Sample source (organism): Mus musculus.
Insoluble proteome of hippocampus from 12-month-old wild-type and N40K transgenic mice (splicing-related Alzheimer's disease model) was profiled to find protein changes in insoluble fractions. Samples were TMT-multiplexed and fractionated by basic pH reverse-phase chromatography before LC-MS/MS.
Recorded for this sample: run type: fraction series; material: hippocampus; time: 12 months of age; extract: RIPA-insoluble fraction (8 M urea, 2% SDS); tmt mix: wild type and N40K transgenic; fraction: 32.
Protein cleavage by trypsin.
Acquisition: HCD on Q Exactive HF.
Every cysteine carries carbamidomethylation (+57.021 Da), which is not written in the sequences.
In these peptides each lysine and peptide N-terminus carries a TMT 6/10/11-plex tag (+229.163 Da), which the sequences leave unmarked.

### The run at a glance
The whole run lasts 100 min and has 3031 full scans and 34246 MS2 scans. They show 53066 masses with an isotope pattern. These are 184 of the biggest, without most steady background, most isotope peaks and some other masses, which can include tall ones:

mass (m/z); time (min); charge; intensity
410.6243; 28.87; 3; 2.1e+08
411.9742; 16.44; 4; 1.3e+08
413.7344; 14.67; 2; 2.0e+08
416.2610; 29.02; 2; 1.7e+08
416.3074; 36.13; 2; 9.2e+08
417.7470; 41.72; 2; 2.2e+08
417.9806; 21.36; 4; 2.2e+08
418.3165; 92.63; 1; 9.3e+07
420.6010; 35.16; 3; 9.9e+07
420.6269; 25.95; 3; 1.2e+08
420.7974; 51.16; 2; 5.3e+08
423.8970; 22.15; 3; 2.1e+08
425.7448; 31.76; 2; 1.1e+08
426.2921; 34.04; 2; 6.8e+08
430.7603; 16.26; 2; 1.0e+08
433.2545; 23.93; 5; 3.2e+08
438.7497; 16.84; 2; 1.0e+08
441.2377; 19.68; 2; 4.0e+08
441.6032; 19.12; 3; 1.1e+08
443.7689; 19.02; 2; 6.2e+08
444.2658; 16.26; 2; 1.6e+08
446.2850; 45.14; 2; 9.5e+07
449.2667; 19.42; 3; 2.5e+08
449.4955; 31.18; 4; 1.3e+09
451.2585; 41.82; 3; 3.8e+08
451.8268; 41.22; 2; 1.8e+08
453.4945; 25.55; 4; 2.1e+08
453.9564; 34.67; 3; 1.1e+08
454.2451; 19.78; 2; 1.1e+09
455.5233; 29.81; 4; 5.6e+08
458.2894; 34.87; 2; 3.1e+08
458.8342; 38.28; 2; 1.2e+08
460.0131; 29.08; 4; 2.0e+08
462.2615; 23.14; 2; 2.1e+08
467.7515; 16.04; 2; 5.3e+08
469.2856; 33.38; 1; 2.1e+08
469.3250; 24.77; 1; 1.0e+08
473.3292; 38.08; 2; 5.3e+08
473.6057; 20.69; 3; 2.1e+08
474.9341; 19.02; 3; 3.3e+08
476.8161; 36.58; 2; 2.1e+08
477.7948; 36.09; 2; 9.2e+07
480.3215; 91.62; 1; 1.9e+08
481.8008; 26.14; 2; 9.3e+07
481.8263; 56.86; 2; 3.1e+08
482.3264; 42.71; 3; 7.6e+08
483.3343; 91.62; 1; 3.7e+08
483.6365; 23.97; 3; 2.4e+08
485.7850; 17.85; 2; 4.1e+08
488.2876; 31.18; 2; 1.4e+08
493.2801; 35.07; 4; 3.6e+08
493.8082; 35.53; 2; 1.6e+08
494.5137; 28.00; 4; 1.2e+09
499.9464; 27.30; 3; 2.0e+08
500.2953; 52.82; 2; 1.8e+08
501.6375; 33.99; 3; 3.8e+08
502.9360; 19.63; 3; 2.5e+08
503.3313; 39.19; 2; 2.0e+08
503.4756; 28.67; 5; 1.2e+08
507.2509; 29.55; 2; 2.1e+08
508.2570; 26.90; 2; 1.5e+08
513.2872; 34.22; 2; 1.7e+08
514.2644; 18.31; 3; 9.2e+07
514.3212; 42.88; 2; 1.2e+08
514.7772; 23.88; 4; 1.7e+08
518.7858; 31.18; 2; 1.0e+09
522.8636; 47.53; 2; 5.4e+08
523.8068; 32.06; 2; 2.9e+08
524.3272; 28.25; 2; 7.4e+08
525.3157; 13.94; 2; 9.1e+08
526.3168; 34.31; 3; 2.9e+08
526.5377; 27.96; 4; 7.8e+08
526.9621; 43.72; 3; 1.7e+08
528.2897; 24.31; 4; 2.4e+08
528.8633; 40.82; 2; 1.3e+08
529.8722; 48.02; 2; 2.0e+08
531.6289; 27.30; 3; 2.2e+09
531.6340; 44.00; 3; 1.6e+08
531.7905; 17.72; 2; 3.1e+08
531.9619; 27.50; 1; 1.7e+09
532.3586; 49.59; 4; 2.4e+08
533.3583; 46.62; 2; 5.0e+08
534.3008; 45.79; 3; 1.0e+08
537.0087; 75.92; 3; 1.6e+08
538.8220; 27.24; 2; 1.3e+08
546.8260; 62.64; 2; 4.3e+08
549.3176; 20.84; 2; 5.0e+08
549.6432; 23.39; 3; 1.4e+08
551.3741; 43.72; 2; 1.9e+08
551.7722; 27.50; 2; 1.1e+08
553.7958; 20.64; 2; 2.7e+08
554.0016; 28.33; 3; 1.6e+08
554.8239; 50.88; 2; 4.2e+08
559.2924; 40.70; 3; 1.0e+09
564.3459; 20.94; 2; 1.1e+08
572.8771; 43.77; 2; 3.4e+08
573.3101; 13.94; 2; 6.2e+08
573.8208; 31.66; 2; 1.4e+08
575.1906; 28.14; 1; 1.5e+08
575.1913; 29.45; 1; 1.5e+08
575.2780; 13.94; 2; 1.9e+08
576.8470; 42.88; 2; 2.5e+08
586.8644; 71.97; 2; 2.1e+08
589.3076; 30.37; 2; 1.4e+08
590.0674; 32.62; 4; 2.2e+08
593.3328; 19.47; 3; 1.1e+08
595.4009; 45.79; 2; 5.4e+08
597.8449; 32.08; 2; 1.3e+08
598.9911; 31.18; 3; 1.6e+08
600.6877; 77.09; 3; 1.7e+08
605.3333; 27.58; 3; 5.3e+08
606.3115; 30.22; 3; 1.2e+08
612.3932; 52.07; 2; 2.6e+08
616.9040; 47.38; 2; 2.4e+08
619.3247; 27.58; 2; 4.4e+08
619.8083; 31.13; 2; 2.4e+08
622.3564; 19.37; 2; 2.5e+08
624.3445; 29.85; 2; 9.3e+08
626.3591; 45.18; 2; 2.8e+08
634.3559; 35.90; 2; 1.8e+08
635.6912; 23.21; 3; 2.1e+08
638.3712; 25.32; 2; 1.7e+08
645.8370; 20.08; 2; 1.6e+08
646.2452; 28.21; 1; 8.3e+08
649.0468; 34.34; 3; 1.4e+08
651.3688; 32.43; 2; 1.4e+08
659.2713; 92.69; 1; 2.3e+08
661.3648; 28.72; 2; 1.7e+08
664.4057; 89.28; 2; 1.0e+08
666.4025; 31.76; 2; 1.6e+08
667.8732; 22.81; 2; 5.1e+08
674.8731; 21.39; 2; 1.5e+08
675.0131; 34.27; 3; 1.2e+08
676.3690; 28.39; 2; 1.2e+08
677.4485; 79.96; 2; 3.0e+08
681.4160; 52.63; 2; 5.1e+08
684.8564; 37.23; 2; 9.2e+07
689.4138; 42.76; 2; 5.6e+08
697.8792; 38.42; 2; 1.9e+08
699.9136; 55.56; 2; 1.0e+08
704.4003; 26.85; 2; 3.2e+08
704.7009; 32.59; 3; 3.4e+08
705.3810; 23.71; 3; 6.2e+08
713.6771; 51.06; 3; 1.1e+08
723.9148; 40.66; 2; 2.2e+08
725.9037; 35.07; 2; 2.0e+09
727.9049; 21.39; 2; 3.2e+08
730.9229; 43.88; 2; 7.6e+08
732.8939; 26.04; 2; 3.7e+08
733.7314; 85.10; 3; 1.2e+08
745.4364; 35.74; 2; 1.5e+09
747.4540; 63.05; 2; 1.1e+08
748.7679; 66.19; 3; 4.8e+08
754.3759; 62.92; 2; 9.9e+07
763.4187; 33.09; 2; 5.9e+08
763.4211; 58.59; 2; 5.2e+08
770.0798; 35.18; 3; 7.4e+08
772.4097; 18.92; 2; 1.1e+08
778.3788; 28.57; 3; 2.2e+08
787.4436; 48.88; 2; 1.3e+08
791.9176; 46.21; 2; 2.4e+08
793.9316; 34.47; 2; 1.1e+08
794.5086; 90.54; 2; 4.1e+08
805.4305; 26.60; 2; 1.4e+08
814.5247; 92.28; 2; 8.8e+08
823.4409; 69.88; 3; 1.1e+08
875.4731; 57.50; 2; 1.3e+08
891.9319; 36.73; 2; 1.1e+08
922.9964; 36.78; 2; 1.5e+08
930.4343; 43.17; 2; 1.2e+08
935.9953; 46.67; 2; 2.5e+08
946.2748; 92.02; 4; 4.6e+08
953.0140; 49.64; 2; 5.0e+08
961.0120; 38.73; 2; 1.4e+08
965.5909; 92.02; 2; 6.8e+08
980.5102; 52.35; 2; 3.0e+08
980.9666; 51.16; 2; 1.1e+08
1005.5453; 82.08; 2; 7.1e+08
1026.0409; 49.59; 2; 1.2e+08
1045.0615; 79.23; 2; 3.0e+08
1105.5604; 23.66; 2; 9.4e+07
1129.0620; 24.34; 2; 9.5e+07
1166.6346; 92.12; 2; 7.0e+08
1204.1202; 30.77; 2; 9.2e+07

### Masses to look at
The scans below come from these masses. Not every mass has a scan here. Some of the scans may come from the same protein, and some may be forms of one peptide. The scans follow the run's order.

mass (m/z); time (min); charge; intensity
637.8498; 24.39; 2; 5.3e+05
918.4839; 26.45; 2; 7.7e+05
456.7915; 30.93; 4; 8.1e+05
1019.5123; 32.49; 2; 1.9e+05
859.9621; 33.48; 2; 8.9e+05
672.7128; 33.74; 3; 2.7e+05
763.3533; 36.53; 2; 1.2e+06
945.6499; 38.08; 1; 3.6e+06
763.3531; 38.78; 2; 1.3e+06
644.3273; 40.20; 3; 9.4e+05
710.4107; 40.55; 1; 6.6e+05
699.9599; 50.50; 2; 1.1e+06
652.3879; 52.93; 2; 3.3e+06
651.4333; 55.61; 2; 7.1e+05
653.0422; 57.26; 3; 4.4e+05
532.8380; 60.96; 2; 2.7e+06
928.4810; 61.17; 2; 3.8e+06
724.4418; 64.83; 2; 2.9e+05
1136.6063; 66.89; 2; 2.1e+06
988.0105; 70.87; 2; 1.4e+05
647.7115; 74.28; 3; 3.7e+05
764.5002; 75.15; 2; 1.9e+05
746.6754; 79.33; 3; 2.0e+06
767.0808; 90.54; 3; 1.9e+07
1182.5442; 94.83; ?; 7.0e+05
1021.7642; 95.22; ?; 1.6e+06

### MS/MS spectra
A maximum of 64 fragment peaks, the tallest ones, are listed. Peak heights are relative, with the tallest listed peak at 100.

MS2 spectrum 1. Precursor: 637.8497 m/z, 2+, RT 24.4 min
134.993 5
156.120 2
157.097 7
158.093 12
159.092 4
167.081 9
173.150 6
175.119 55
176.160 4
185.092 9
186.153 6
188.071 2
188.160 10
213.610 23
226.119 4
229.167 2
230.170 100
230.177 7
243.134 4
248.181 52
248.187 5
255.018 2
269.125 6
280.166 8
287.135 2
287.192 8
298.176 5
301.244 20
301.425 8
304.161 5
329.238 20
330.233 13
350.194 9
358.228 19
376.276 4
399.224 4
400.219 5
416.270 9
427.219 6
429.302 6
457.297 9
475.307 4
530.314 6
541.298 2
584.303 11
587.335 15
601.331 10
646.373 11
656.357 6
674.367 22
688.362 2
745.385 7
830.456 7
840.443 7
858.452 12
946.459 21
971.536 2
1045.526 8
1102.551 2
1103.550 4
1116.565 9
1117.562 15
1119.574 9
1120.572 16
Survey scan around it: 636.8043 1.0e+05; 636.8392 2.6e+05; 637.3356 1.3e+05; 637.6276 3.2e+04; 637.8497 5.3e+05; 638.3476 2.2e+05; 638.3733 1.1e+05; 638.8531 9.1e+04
Best candidate: VSNGSPSLER, probability 99%
From: Cyclin-dependent kinase inhibitor 1B (Cdkn1b, P46414)
Interpreted peaks:
158.093 y1-NH3
175.119 y1
230.170 tag ion
280.166 int PSL-H2O
287.135 y2-NH3
298.176 int PSL
301.244 a1
304.161 y2
329.238 b1
400.219 y3-NH3
416.270 b2
427.219 int PSLE
530.314 b3
584.303 y5-NH3
587.335 b4
601.331 y5
646.373 a5
656.357 b5-H2O
674.367 b5
688.362 y6
745.385 y7
830.456 a7
840.443 b7-H2O
858.452 b7
946.459 y9
971.536 b8

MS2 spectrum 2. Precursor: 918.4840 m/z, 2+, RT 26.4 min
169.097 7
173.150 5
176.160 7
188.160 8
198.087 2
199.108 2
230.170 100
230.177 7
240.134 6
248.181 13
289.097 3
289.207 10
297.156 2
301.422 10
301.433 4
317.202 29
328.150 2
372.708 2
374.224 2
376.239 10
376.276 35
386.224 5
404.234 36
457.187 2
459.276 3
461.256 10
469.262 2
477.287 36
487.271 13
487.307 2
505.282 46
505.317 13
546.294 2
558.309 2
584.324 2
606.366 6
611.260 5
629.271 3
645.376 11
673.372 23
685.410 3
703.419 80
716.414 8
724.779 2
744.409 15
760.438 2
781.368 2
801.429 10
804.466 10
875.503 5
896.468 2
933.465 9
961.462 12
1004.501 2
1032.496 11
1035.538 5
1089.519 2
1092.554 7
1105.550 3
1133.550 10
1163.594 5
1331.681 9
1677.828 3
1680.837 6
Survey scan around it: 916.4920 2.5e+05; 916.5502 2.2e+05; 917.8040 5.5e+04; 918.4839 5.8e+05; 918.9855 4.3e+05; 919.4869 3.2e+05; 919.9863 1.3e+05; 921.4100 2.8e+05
Best candidate: SSTPAAGCATPTEK, probability 99%
From: Glucocorticoid receptor (Nr3c1, P06537)
Interpreted peaks:
169.097 int PA
199.108 int TP
230.170 tag ion
240.134 int PAA
289.097 int AGC
289.207 a1
297.156 int PAAG
317.202 b1
328.150 int PTE
376.239 a2
376.276 y1
386.224 b2-H2O
404.234 b2
457.187 int PAAGC
477.287 a3
487.271 b3-H2O
487.307 y2-H2O
505.282 b3
505.317 y2
584.324 b4-H2O
606.366 y3
645.376 a5
673.372 b5
685.410 y4-H2O
703.419 y4
716.414 a6
744.409 b6
801.429 b7
804.466 y5
875.503 y6
933.465 a8
961.462 b8
1004.501 a9
1032.496 b9
1035.538 y7
1092.554 y8
1105.550 a10
1133.550 b10
1163.594 y9
1331.681 y11

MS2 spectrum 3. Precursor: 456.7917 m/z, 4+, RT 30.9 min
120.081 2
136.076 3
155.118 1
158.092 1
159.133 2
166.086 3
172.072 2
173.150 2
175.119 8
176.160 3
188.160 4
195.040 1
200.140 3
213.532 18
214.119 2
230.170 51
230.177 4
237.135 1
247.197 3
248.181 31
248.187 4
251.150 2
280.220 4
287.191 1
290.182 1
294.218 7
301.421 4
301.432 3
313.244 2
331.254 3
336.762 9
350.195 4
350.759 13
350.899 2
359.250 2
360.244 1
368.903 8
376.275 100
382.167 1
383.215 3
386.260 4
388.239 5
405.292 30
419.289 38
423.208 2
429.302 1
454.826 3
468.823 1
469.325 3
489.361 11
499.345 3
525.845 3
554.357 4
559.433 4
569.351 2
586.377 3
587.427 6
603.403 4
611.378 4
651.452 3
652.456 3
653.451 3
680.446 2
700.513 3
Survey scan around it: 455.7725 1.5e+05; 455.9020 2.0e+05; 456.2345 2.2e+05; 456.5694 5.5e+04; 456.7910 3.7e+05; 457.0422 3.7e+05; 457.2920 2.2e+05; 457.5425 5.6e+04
Best candidate: KLHVNGNNIK, probability 99%
From: SLIT and NTRK-like protein 4 (Slitrk4, Q810B8)
Interpreted peaks:
172.072 int NG
214.119 int VN
230.170 tag ion
237.135 int HV
251.150 int LH
294.218 b1^2+
350.759 b2^2+
350.899 b5^3+
359.250 y1-NH3
376.275 y1
419.289 b3^2+
468.823 b4^2+
489.361 y2
525.845 b5^2+
554.357 b6^2+
559.433 a1
586.377 y3-NH3
587.427 b1
603.403 y3
611.378 b7^2+
700.513 b2

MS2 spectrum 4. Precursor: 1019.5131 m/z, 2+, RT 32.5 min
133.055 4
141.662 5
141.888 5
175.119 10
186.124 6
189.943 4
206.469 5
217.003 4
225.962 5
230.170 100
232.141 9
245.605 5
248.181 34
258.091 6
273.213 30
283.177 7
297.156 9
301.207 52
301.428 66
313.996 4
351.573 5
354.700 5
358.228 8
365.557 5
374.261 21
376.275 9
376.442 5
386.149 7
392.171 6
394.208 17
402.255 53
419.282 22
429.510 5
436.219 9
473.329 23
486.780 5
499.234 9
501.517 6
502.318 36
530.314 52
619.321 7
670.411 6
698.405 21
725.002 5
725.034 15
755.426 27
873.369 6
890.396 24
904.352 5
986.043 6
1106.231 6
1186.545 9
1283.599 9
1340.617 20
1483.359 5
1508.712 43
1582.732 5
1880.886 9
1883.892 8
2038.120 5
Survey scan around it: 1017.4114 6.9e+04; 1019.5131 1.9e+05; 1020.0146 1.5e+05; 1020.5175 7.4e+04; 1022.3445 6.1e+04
Best candidate: ATQPAGPPAQPCQLCGR, probability 99%
From: Zinc finger protein 428 (Znf428, Q8C1M2)
Interpreted peaks:
175.119 y1
230.170 tag ion
232.141 y2
258.091 int PC
273.213 a1
297.156 int QPA
301.207 b1
374.261 a2
386.149 int QPC
392.171 y3
394.208 int PPAQ
402.255 b2
499.234 int PCQL
502.318 a3
530.314 b3
670.411 a5
698.405 b5
755.426 b6
873.369 y7-NH3
890.396 y7
1186.545 y10
1283.599 y11
1340.617 y12
1508.712 y14

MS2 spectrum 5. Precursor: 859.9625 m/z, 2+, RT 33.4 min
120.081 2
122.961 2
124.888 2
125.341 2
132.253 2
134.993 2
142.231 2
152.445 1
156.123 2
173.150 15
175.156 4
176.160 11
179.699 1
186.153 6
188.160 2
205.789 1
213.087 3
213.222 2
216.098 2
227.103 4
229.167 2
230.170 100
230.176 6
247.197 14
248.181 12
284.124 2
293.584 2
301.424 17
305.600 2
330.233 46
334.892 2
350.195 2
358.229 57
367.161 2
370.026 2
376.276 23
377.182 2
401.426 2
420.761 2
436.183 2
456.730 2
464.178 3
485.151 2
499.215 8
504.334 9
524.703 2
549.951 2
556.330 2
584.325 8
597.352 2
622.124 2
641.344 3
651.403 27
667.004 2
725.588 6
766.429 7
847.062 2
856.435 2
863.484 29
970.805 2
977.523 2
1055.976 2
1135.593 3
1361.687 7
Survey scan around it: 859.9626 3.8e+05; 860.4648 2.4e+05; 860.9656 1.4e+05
Best candidate: QPEGTNPDFQK, probability 99%
From: G protein-regulated inducer of neurite outgrowth 3 (Gprin3, Q8BWS5)
Interpreted peaks:
120.081 immonium F
213.087 int PD
216.098 int TN
227.103 int PE
230.170 tag ion
284.124 int PEG
330.233 a1
358.229 b1
376.276 y1
499.215 int PEGTN
504.334 y2
556.330 a3
584.325 b3
641.344 b4
651.403 y3
766.429 y4
856.435 b6
863.484 y5
977.523 y6
1135.593 y8
1361.687 y10

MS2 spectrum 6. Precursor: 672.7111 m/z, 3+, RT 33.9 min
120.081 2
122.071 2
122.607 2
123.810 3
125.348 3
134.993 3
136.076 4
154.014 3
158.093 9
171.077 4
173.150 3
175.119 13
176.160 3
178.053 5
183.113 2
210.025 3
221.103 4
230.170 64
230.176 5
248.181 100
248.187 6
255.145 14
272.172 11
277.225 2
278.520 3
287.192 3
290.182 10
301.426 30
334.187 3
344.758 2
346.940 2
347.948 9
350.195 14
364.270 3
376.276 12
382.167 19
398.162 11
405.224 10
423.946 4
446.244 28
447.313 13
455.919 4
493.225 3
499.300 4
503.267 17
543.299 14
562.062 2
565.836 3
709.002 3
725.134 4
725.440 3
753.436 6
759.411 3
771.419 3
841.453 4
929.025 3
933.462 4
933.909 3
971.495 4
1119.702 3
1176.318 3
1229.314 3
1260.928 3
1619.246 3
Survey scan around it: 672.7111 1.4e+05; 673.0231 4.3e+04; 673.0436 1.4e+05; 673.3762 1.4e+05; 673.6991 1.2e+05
Best candidate: GTDSKVEAAAEVQPR, probability 85%
From: Centrosomal protein of 170 kDa (Cep170, Q6A065)
Interpreted peaks:
158.093 y1-NH3
175.119 y1
230.170 tag ion
255.145 y2-NH3
272.172 y2
287.192 b1
350.195 y6^2+
499.300 y4
503.267 b3
759.411 b11^2+
841.453 y8

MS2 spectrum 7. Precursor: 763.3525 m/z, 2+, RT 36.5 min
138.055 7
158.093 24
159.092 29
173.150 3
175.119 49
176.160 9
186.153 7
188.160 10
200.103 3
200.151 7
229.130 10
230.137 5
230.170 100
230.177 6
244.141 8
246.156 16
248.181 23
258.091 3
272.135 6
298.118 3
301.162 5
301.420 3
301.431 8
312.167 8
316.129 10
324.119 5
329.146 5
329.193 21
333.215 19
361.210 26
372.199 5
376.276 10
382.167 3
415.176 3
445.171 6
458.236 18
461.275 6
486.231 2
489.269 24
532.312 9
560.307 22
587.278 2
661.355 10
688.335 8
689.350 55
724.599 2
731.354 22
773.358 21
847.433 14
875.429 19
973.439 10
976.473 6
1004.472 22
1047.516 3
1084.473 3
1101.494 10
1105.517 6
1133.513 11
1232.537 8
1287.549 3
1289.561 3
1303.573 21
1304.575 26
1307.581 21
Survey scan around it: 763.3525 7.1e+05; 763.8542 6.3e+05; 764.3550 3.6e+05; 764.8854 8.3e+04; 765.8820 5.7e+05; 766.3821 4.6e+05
Best candidate: MQAEWEEM(ox)AR, probability 99%
From: PEX5-related protein (Pex5l, Q8C437)
Interpreted peaks:
158.093 y1-NH3
159.092 immonium W
175.119 y1
200.103 int QA
229.130 y2-NH3
230.170 tag ion
246.156 y2
298.118 int EW-H2O
316.129 int EW
329.146 int QAE
329.193 y3-CH4SO
333.215 a1
361.210 b1
445.171 int EWE
458.236 y4-CH4SO
461.275 a2
489.269 b2
532.312 a3
560.307 b3
587.278 y5-CH4SO
661.355 a4
689.350 b4
731.354 prec-CH4SO^2+
773.358 y6-CH4SO
847.433 a5
875.429 b5
973.439 y8-CH4SO
976.473 a6
1004.472 b6
1101.494 y9-CH4SO
1105.517 a7
1133.513 b7

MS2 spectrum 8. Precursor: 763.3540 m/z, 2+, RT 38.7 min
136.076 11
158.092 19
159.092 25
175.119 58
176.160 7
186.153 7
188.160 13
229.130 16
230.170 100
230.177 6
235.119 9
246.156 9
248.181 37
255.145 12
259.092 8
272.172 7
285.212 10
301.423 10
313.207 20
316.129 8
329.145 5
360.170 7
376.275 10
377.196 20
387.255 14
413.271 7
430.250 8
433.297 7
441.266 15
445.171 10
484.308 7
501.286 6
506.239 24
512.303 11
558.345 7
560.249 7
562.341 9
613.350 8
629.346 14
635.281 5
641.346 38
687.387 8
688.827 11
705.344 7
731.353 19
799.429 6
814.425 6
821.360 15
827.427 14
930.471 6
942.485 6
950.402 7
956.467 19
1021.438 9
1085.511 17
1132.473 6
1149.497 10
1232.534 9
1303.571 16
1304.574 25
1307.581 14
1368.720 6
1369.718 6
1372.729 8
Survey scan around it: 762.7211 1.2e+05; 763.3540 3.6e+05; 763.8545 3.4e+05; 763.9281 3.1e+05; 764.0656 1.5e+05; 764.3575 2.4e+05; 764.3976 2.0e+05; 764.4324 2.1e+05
Best candidate: M(ox)QAEWEEMAR, probability 99%
From: PEX5-related protein (Pex5l, Q8C437)
Interpreted peaks:
158.092 y1-NH3
159.092 immonium W
175.119 y1
229.130 y2-NH3
230.170 tag ion
246.156 y2
329.145 int QAE
360.170 y3-NH3
377.196 y3
441.266 b2-CH4SO
445.171 int EWE
506.239 y4
512.303 b3-CH4SO
635.281 y5
641.346 b4-CH4SO
705.344 b4
731.353 prec-CH4SO^2+
821.360 y6
827.427 b5-CH4SO
950.402 y7
956.467 b6-CH4SO
1021.438 y8
1085.511 b7-CH4SO
1132.473 b7-NH3
1149.497 b7
Probable co-eluting peptide: AEAQANQISLPR/2 at m/z 763.93, with y2 272.172, b2 430.250, b3 501.286, b4 629.346, b6 814.425, b7 942.485

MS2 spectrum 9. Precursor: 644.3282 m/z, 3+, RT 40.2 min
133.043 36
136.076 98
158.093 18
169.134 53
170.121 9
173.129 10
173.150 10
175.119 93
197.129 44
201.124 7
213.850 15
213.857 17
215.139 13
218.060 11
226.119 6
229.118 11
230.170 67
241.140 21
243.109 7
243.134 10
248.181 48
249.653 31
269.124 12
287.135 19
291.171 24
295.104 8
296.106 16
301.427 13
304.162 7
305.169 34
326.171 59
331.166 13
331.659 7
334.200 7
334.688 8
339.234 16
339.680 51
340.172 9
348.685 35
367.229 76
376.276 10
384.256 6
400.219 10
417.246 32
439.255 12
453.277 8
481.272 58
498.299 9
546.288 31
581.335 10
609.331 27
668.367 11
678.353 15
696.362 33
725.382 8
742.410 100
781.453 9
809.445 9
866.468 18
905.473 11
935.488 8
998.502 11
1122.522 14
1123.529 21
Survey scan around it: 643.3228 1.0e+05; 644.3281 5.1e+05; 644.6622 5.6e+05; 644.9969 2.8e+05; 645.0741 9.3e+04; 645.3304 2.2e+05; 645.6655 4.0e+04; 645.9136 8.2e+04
Best candidate: HNQSLGCYPVELER, probability 99%
From: Membrane-associated guanylate kinase, WW and PDZ domain-containing protein 3 (Magi3, Q9EQJ9)
Interpreted peaks:
133.043 immonium C(cam)
136.076 immonium Y
158.093 y1-NH3
169.134 int PV-CO
173.129 int SL-CO
175.119 y1
197.129 int PV
201.124 int SL
215.139 int EL-CO
218.060 int GC
229.118 int VE
230.170 tag ion
241.140 b2^2+
243.109 int NQ
243.134 int EL
287.135 y2-NH3
304.162 y2
305.169 b3^2+
326.171 int PVE
339.234 a1
339.680 b4-H2O^2+
340.172 b4-NH3^2+
348.685 b4^2+
367.229 b1
400.219 y3-NH3
417.246 y3
439.255 int PVEL
453.277 a2
481.272 b2
546.288 y4
581.335 a3
609.331 b3
668.367 a4
678.353 b4-H2O
696.362 b4
725.382 y6-NH3
742.410 y6
781.453 a5
809.445 b5
866.468 b6
905.473 y7
1122.522 y9

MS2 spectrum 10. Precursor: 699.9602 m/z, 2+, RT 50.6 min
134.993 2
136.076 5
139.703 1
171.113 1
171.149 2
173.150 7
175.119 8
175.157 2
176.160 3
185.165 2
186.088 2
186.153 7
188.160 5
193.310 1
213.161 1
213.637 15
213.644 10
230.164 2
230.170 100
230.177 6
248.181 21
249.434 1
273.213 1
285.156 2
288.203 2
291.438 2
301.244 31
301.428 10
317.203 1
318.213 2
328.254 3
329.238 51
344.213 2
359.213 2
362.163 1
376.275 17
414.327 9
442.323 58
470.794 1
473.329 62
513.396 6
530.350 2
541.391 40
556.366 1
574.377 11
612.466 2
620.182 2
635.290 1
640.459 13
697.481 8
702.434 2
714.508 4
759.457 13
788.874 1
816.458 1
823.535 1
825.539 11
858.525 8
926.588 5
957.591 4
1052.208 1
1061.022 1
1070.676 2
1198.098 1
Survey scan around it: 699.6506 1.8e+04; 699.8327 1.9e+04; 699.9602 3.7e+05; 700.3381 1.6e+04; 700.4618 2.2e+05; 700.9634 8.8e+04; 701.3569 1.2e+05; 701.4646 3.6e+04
Best candidate: VLVVGQTPK, probability 99%
From: Carboxypeptidase M (Cpm, Q80V42)
Interpreted peaks:
185.165 int LV-CO
186.088 int GQ
213.161 int LV
230.170 tag ion
285.156 int VGQ
301.244 a1
329.238 b1
376.275 y1
414.327 a2
442.323 b2
473.329 y2
513.396 a3
541.391 b3
556.366 y3-H2O
574.377 y3
612.466 a4
640.459 b4
697.481 b5
702.434 y4
759.457 y5
825.539 b6
858.525 y6
926.588 b7
957.591 y7
1070.676 y8

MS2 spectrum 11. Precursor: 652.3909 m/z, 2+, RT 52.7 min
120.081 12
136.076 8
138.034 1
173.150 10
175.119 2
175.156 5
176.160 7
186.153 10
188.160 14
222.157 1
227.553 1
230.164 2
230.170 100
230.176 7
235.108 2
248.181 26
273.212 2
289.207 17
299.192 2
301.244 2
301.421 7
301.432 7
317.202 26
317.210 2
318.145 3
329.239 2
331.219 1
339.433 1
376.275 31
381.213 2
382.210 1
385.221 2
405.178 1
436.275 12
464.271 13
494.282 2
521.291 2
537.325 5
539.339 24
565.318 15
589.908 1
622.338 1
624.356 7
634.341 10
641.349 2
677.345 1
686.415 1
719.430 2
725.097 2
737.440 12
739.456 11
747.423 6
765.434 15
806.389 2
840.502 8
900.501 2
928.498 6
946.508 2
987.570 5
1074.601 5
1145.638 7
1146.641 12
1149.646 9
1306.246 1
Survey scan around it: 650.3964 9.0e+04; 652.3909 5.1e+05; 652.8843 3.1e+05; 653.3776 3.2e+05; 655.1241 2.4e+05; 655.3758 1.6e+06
Best candidate: SFTSLYK, probability 98%
From: Centrosomal protein of 170 kDa (Cep170, Q6A065)
Interpreted peaks:
120.081 immonium F
136.076 immonium Y
230.170 tag ion
289.207 a1
317.202 b1
376.275 y1
436.275 a2
464.271 b2
537.325 a3
539.339 y2
565.318 b3
634.341 b4-H2O
737.440 a5
739.456 y4
747.423 b5-H2O
765.434 b5
840.502 y5
900.501 a6
928.498 b6
987.570 y6

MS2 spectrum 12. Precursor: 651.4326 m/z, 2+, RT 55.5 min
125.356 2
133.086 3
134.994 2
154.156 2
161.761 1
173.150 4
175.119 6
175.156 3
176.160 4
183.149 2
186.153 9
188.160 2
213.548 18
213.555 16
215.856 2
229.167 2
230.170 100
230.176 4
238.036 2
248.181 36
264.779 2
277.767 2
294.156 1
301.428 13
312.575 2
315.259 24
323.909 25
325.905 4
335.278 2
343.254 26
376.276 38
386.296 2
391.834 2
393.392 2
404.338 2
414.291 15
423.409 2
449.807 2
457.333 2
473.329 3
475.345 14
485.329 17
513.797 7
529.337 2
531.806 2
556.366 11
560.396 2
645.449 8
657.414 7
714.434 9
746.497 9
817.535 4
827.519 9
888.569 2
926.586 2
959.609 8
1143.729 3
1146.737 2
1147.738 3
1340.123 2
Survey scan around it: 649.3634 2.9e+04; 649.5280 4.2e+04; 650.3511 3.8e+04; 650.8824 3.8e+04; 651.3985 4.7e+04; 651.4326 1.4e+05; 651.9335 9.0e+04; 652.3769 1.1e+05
Best candidate: IAAATGLVK, probability 99%
From: Beta-synuclein (Sncb, Q91ZZ3)
Interpreted peaks:
230.170 tag ion
315.259 a1
343.254 b1
376.276 y1
386.296 a2
414.291 b2
457.333 a3
475.345 y2
485.329 b3
556.366 b4
645.449 y4
657.414 b5
714.434 b6
746.497 y5
817.535 y6
827.519 b7
888.569 y7
926.586 b8
959.609 y8

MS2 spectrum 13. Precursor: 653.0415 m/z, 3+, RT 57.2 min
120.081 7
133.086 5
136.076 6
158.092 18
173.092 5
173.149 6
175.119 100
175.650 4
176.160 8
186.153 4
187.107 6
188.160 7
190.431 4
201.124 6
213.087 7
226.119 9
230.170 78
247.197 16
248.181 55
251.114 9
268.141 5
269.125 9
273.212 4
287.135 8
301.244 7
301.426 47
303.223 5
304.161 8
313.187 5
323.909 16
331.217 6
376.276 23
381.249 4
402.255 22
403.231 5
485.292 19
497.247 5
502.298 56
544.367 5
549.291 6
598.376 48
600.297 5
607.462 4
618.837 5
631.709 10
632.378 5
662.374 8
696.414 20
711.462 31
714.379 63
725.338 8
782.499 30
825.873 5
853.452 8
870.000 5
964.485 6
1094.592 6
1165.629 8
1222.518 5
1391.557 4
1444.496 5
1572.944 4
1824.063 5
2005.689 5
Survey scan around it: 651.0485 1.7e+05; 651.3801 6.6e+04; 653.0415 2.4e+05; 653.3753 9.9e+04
Best candidate: TAM(ox)LLALQRPDVVER, probability 99%
From: sn-1-specific diacylglycerol lipase ABHD11 (Abhd11, Q8K4F5)
Interpreted peaks:
158.092 y1-NH3
175.119 y1
230.170 tag ion
287.135 y2-NH3
303.223 a1
304.161 y2
313.187 int ALQ
331.217 b1
402.255 b2
403.231 y3
485.292 b3-CH4SO
497.247 int QRPD
502.298 y4
549.291 b3
598.376 b4-CH4SO
600.297 y5-NH3
631.709 prec-CH4SO^3+
662.374 b4
711.462 b5-CH4SO
714.379 y6
782.499 b6-CH4SO
853.452 y7-NH3
1094.592 y9-NH3
1165.629 y10-NH3

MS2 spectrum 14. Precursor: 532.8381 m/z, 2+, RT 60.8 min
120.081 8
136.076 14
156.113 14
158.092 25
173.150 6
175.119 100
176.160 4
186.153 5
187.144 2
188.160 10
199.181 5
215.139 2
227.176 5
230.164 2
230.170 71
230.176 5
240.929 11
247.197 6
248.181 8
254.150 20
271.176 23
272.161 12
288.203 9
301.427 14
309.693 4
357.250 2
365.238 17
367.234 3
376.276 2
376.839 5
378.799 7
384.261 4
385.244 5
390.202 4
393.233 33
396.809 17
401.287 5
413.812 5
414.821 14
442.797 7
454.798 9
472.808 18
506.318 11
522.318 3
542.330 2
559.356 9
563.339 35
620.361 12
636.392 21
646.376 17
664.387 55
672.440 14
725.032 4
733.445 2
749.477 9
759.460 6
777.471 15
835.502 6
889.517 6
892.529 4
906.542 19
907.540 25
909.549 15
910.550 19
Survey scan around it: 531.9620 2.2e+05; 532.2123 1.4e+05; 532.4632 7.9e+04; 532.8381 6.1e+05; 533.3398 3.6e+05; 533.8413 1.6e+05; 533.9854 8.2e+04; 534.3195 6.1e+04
Best candidate: YLGTLLR, probability 80%; YIGTIIR, probability 15%
The sequence fits with Ile and with Leu.
From: Chaperone Ric-8A (Ric8a, Q3TIR3) (or a close relative)
Interpreted peaks under the best match:
136.076 immonium Y
158.092 y1-NH3
175.119 y1
187.144 int TL-CO
199.181 int LL-CO
215.139 int TL
227.176 int LL
230.170 tag ion
254.150 int LGT-H2O
271.176 y2-NH3
272.161 int LGT
288.203 y2
365.238 a1
384.261 y3-NH3
385.244 int LGTL
393.233 b1
401.287 y3
506.318 b2
542.330 y5-NH3
559.356 y5
563.339 b3
636.392 a4
646.376 b4-H2O
664.387 b4
672.440 y6
749.477 a5
759.460 b5-H2O
777.471 b5

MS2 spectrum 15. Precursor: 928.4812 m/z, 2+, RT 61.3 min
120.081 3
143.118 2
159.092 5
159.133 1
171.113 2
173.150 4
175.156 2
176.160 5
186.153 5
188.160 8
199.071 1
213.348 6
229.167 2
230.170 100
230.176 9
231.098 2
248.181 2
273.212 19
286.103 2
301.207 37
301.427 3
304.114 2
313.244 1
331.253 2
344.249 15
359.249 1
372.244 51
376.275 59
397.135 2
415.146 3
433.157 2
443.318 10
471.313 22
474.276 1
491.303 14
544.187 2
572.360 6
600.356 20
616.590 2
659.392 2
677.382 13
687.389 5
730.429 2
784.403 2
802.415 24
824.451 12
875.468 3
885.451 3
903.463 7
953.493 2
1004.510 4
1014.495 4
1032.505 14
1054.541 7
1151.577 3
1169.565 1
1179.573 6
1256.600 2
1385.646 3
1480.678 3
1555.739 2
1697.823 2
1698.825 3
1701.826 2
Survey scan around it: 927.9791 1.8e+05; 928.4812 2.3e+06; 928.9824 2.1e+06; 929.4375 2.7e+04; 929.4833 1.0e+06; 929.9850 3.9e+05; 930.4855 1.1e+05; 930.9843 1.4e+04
Best candidate: AAVESDTEFWDK, probability 99%
From: PEX5-related protein (Pex5l, Q8C437)
Interpreted peaks:
120.081 immonium F
143.118 int AV-CO
159.092 immonium W
171.113 int AV
230.170 tag ion
231.098 int TE
273.212 a1
286.103 int SDT-H2O
301.207 b1
304.114 int SDT
344.249 a2
359.249 y1-NH3
372.244 b2
376.275 y1
433.157 int ESDT
443.318 a3
471.313 b3
474.276 y2-NH3
491.303 y2
572.360 a4
600.356 b4
659.392 a5
677.382 y3
687.389 b5
784.403 b6-H2O
802.415 b6
824.451 y4
875.468 a7
885.451 b7-H2O
903.463 b7
953.493 y5
1004.510 a8
1014.495 b8-H2O
1032.505 b8
1054.541 y6
1151.577 a9
1169.565 y7
1179.573 b9
1256.600 y8
1385.646 y9
1480.678 b11
1555.739 y11

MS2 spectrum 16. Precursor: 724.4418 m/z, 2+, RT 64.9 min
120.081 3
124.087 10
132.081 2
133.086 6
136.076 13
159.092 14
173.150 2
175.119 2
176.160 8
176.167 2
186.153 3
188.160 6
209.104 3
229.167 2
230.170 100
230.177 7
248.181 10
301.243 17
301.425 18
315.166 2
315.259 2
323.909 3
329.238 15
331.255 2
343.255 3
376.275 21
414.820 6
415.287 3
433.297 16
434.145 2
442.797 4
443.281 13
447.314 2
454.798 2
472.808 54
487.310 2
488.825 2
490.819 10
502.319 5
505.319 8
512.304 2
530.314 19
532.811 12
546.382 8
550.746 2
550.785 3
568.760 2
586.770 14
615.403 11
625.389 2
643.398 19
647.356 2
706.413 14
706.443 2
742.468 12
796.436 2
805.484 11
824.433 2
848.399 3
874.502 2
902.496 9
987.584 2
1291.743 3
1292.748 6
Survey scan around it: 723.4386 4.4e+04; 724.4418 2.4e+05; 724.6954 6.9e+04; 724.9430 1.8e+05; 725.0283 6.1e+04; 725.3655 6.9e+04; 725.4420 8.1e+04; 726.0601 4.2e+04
Best candidate: VNSLVCLGK, probability 99%
From: SCY1-like protein 2 (Scyl2, Q8CFE4)
Interpreted peaks:
230.170 tag ion
301.243 a1
315.166 int NSL
329.238 b1
376.275 y1
415.287 a2
433.297 y2
443.281 b2
502.319 a3
512.304 b3-H2O
530.314 b3
546.382 y3
615.403 a4
625.389 b4-H2O
643.398 b4
706.413 y4
742.468 b5
805.484 y5
874.502 a6
902.496 b6
987.584 y7-H2O

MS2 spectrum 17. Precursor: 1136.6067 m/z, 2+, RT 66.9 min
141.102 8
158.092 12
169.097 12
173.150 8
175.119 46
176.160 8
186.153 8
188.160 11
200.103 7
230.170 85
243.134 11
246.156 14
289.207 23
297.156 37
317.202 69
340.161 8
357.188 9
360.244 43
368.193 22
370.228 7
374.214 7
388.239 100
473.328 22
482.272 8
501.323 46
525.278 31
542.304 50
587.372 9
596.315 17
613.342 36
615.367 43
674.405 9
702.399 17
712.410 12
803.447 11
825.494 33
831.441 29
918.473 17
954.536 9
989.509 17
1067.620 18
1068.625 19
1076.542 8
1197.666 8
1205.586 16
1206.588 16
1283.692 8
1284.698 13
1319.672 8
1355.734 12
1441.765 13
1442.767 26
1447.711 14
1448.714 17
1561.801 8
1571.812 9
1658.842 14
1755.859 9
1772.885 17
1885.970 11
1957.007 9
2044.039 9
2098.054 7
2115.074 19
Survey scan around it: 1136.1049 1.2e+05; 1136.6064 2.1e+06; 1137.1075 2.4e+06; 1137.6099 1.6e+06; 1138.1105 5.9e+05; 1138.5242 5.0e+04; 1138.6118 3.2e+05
Best candidate: SALNSESASELELVAPAQAR, probability 99%
From: PEX5-related protein (Pex5l, Q8C437)
Interpreted peaks:
141.102 int AP-CO
158.092 y1-NH3
169.097 int AP
175.119 y1
200.103 int AQ
230.170 tag ion
243.134 int EL
246.156 y2
289.207 a1
297.156 int PAQ
317.202 b1
357.188 y3-NH3
360.244 a2
368.193 int APAQ
370.228 b2-H2O
374.214 y3
388.239 b2
473.328 a3
501.323 b3
525.278 y5-NH3
542.304 y5
587.372 a4
596.315 y6-NH3
613.342 y6
615.367 b4
674.405 a5
702.399 b5
712.410 y7
803.447 a6
825.494 y8
831.441 b6
918.473 b7
954.536 y9
989.509 b8
1067.620 y10
1068.625 y10 13C
1076.542 b9
1205.586 b10
1206.588 b10 13C
1283.692 y12
1441.765 y14
1447.711 b12
1448.714 b12 13C

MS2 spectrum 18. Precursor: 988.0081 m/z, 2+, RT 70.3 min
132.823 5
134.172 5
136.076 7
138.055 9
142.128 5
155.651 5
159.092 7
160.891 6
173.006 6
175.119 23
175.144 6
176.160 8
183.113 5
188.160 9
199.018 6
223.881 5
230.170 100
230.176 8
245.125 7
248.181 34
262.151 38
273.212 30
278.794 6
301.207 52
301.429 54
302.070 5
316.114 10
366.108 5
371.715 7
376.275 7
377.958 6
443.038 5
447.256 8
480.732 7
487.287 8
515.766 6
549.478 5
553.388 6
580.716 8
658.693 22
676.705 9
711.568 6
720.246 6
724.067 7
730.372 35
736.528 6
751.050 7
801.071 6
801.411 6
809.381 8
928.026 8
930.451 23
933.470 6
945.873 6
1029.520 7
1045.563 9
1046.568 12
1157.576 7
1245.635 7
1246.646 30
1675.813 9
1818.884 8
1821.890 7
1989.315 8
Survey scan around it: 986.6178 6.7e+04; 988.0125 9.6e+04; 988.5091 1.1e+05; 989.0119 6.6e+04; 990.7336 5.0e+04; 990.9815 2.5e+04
Best candidate: AWQDAEVQAVASVESR, probability 99%
From: G protein-regulated inducer of neurite outgrowth 3 (Gprin3, Q8BWS5)
Interpreted peaks:
159.092 immonium W
175.119 y1
230.170 tag ion
245.125 y2-NH3
262.151 y2
273.212 a1
301.207 b1
316.114 int DAE
487.287 b2
730.372 b4
801.411 b5
930.451 b6
1029.520 b7
1045.563 y10
1157.576 b8
1245.635 y12

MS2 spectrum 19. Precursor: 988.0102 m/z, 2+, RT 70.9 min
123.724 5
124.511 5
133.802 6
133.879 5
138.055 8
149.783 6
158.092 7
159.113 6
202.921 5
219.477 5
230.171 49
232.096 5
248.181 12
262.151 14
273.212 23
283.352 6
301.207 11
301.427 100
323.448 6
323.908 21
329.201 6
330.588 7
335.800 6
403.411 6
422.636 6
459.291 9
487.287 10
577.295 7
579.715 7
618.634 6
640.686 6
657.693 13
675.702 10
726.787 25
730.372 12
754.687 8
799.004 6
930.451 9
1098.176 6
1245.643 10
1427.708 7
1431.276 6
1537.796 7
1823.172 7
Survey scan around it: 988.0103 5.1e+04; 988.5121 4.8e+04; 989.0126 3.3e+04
Same precursor as scan 18. Recurring here: that scan's b1, b2, b4, b6, y2 and y12.
Best candidate: AWQDAEVQAVASVESR, probability 90%
From: G protein-regulated inducer of neurite outgrowth 3 (Gprin3, Q8BWS5)
Interpreted peaks:
158.092 y1-NH3
230.171 tag ion
262.151 y2
273.212 a1
301.207 b1
459.291 a2
487.287 b2
577.295 y5
730.372 b4
930.451 b6
1245.643 y12

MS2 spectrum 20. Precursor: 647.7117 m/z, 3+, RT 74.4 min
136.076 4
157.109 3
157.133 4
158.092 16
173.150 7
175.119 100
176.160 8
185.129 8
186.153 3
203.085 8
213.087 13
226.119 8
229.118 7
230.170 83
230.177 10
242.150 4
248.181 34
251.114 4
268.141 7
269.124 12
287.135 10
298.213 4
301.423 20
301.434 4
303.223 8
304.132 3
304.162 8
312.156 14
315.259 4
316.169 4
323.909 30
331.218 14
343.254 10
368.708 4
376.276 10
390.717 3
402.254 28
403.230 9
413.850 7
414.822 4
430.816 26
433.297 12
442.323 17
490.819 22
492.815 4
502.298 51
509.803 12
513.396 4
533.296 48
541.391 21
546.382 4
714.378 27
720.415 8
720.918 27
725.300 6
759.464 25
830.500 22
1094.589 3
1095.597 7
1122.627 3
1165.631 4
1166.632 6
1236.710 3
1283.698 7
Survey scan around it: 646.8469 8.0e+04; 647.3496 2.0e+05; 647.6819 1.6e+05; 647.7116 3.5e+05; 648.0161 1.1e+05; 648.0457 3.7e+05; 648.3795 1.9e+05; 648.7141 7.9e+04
Against scan 13, this peptide measures about 15.99 Da lighter. Recurring here: that scan's b1, b2, y1, y2, y3, y4 and y6. Moved by the same mass: that scan's b3 to 533.296.
Best candidate: TAMLLALQRPDVVER, probability 99%
From: sn-1-specific diacylglycerol lipase ABHD11 (Abhd11, Q8K4F5)
Interpreted peaks:
157.109 y1-H2O
157.133 int LA-CO
158.092 y1-NH3
175.119 y1
185.129 int LA
203.085 int AM
213.087 int PD
229.118 int VE
230.170 tag ion
242.150 int LQ
287.135 y2-NH3
298.213 int LLA
303.223 a1
304.162 y2
312.156 int PDV
316.169 int AML
331.218 b1
402.254 b2
403.230 y3
502.298 y4
533.296 b3
714.378 y6
720.415 b11^2+
759.464 b5
830.500 b6
1094.589 y9-NH3
1165.631 y10-NH3

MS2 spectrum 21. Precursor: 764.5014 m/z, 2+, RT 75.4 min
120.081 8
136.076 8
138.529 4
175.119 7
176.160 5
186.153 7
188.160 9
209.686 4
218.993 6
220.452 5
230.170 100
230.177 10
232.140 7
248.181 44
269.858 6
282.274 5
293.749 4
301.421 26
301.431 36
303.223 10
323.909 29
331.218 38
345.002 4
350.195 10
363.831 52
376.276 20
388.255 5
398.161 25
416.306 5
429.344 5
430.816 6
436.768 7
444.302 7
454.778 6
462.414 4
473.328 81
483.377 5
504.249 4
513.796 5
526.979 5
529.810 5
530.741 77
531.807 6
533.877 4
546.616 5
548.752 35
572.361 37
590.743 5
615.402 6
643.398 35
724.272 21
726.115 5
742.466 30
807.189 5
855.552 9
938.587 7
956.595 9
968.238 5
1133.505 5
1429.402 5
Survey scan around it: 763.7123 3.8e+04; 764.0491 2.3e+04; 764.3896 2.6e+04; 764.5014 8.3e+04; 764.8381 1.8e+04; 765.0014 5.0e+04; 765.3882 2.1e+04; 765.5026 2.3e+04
Best candidate: TIQAVLTVPK, probability 99%
From: Pigment epithelium-derived factor (Serpinf1, P97298)
Interpreted peaks:
230.170 tag ion
303.223 a1
331.218 b1
376.276 y1
416.306 a2
444.302 b2
473.328 y2
572.361 b3
615.402 a4
643.398 b4
742.466 b5
855.552 b6
938.587 b7-H2O
956.595 b7

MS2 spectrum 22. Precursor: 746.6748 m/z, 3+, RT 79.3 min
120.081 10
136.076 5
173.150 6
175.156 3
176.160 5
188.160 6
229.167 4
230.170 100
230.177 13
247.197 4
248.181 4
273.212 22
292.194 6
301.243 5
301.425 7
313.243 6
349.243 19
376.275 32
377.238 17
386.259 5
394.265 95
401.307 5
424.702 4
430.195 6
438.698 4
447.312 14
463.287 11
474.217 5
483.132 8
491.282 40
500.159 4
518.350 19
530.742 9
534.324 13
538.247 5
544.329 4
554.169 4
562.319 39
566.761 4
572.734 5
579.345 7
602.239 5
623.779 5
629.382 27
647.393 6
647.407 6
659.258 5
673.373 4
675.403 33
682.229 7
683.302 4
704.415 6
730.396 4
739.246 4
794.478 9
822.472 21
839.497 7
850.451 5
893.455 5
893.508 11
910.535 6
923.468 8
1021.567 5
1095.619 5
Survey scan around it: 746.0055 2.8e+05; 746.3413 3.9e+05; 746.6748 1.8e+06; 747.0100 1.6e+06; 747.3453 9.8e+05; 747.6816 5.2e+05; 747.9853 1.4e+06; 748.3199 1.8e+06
Best candidate: unknown

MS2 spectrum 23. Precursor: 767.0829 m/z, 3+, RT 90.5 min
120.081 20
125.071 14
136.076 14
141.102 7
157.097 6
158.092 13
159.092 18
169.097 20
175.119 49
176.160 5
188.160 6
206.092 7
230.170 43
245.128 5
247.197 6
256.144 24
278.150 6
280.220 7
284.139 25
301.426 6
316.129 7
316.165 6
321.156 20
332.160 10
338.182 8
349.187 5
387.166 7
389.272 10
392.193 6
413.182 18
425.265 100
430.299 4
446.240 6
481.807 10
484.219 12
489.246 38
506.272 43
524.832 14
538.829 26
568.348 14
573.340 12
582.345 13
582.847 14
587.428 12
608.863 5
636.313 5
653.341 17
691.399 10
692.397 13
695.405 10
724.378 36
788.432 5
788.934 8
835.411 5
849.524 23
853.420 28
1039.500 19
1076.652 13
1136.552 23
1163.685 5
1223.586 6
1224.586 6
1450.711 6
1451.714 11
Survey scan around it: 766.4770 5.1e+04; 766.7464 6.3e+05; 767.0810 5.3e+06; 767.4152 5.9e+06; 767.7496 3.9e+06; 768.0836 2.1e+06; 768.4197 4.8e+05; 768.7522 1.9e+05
Best candidate: KFDLNSPWEAFPAYR, probability 99%
From: NADH dehydrogenase [ubiquinone] iron-sulfur protein 3, mitochondrial (Ndufs3, Q9DCT2)
Interpreted peaks:
120.081 immonium F
136.076 immonium Y
141.102 int PA-CO
158.092 y1-NH3
159.092 immonium W
169.097 int PA
175.119 y1
230.170 tag ion
245.128 y4-NH3^2+
256.144 int PW-CO
284.139 int PW
316.129 int WE
316.165 int AFP
321.156 y2-NH3
332.160 int PAY
338.182 y2
387.166 int WEA
392.193 y3-NH3
413.182 int PWE
425.265 b3^2+
481.807 b4^2+
484.219 int PWEA
489.246 y4-NH3
506.272 y4
538.829 b5^2+
573.340 b6-H2O^2+
582.345 b6^2+
582.847 b6^2+ 13C
587.428 b1
636.313 y5-NH3
653.341 y5
724.378 y6
788.432 b9^2+
788.934 b9^2+ 13C
835.411 y7-H2O
849.524 b3
853.420 y7
1039.500 y8
1076.652 b5
1136.552 y9
1163.685 b6
1223.586 y10
1224.586 y10 13C
1450.711 y12
1451.714 y12 13C

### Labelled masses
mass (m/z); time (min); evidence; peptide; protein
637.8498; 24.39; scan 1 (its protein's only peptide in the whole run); VSNGSPSLER; Cdkn1b (rests on one peptide)
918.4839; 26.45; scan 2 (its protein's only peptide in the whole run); SSTPAAGCATPTEK; Nr3c1 (rests on one peptide)
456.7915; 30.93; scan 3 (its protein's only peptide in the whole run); KLHVNGNNIK; Slitrk4 (rests on one peptide)
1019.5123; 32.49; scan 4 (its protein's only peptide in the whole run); ATQPAGPPAQPCQLCGR; Znf428 (rests on one peptide)
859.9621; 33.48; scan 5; QPEGTNPDFQK; Gprin3
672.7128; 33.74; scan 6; GTDSKVEAAAEVQPR; Cep170
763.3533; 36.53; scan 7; MQAEWEEM(ox)AR; Pex5l
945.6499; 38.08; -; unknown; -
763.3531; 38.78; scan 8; M(ox)QAEWEEMAR; Pex5l
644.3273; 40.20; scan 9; HNQSLGCYPVELER; Magi3
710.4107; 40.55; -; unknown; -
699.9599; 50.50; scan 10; VLVVGQTPK; Cpm
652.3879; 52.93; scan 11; SFTSLYK; Cep170
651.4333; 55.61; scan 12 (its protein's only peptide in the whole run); IAAATGLVK; Sncb (rests on one peptide)
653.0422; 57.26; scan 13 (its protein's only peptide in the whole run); TAM(ox)LLALQRPDVVER; Abhd11 (rests on one peptide)
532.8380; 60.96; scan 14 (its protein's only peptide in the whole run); YLGTLLR (I or L uncertain); Ric8a (or a close relative) (rests on one peptide)
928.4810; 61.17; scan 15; AAVESDTEFWDK; Pex5l
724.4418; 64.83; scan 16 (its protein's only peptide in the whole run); VNSLVCLGK; Scyl2 (rests on one peptide)
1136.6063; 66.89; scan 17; SALNSESASELELVAPAQAR; Pex5l
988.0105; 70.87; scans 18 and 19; AWQDAEVQAVASVESR; Gprin3
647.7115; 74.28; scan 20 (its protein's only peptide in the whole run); TAMLLALQRPDVVER; Abhd11 (rests on one peptide)
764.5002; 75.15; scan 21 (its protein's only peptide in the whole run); TIQAVLTVPK; Serpinf1 (rests on one peptide)
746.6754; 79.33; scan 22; unknown; -
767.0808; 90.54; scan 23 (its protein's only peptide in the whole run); KFDLNSPWEAFPAYR; Ndufs3 (rests on one peptide)
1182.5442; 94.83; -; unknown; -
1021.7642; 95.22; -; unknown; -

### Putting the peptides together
- Scans 5, 18 and 19: 2 peptides of G protein-regulated inducer of neurite outgrowth 3 (Gprin3, Q8BWS5). These scans cover residues 307-322 and 443-453 of its 763 residues.
- Scans 6 and 11: 2 peptides of Centrosomal protein of 170 kDa (Cep170, Q6A065). These scans cover residues 138-152 and 950-956 of its 1588 residues.
- Scans 7, 8, 15 and 17: 3 peptides of PEX5-related protein (Pex5l, Q8C437). These scans cover residues 166-185 and 212-233 of its 567 residues.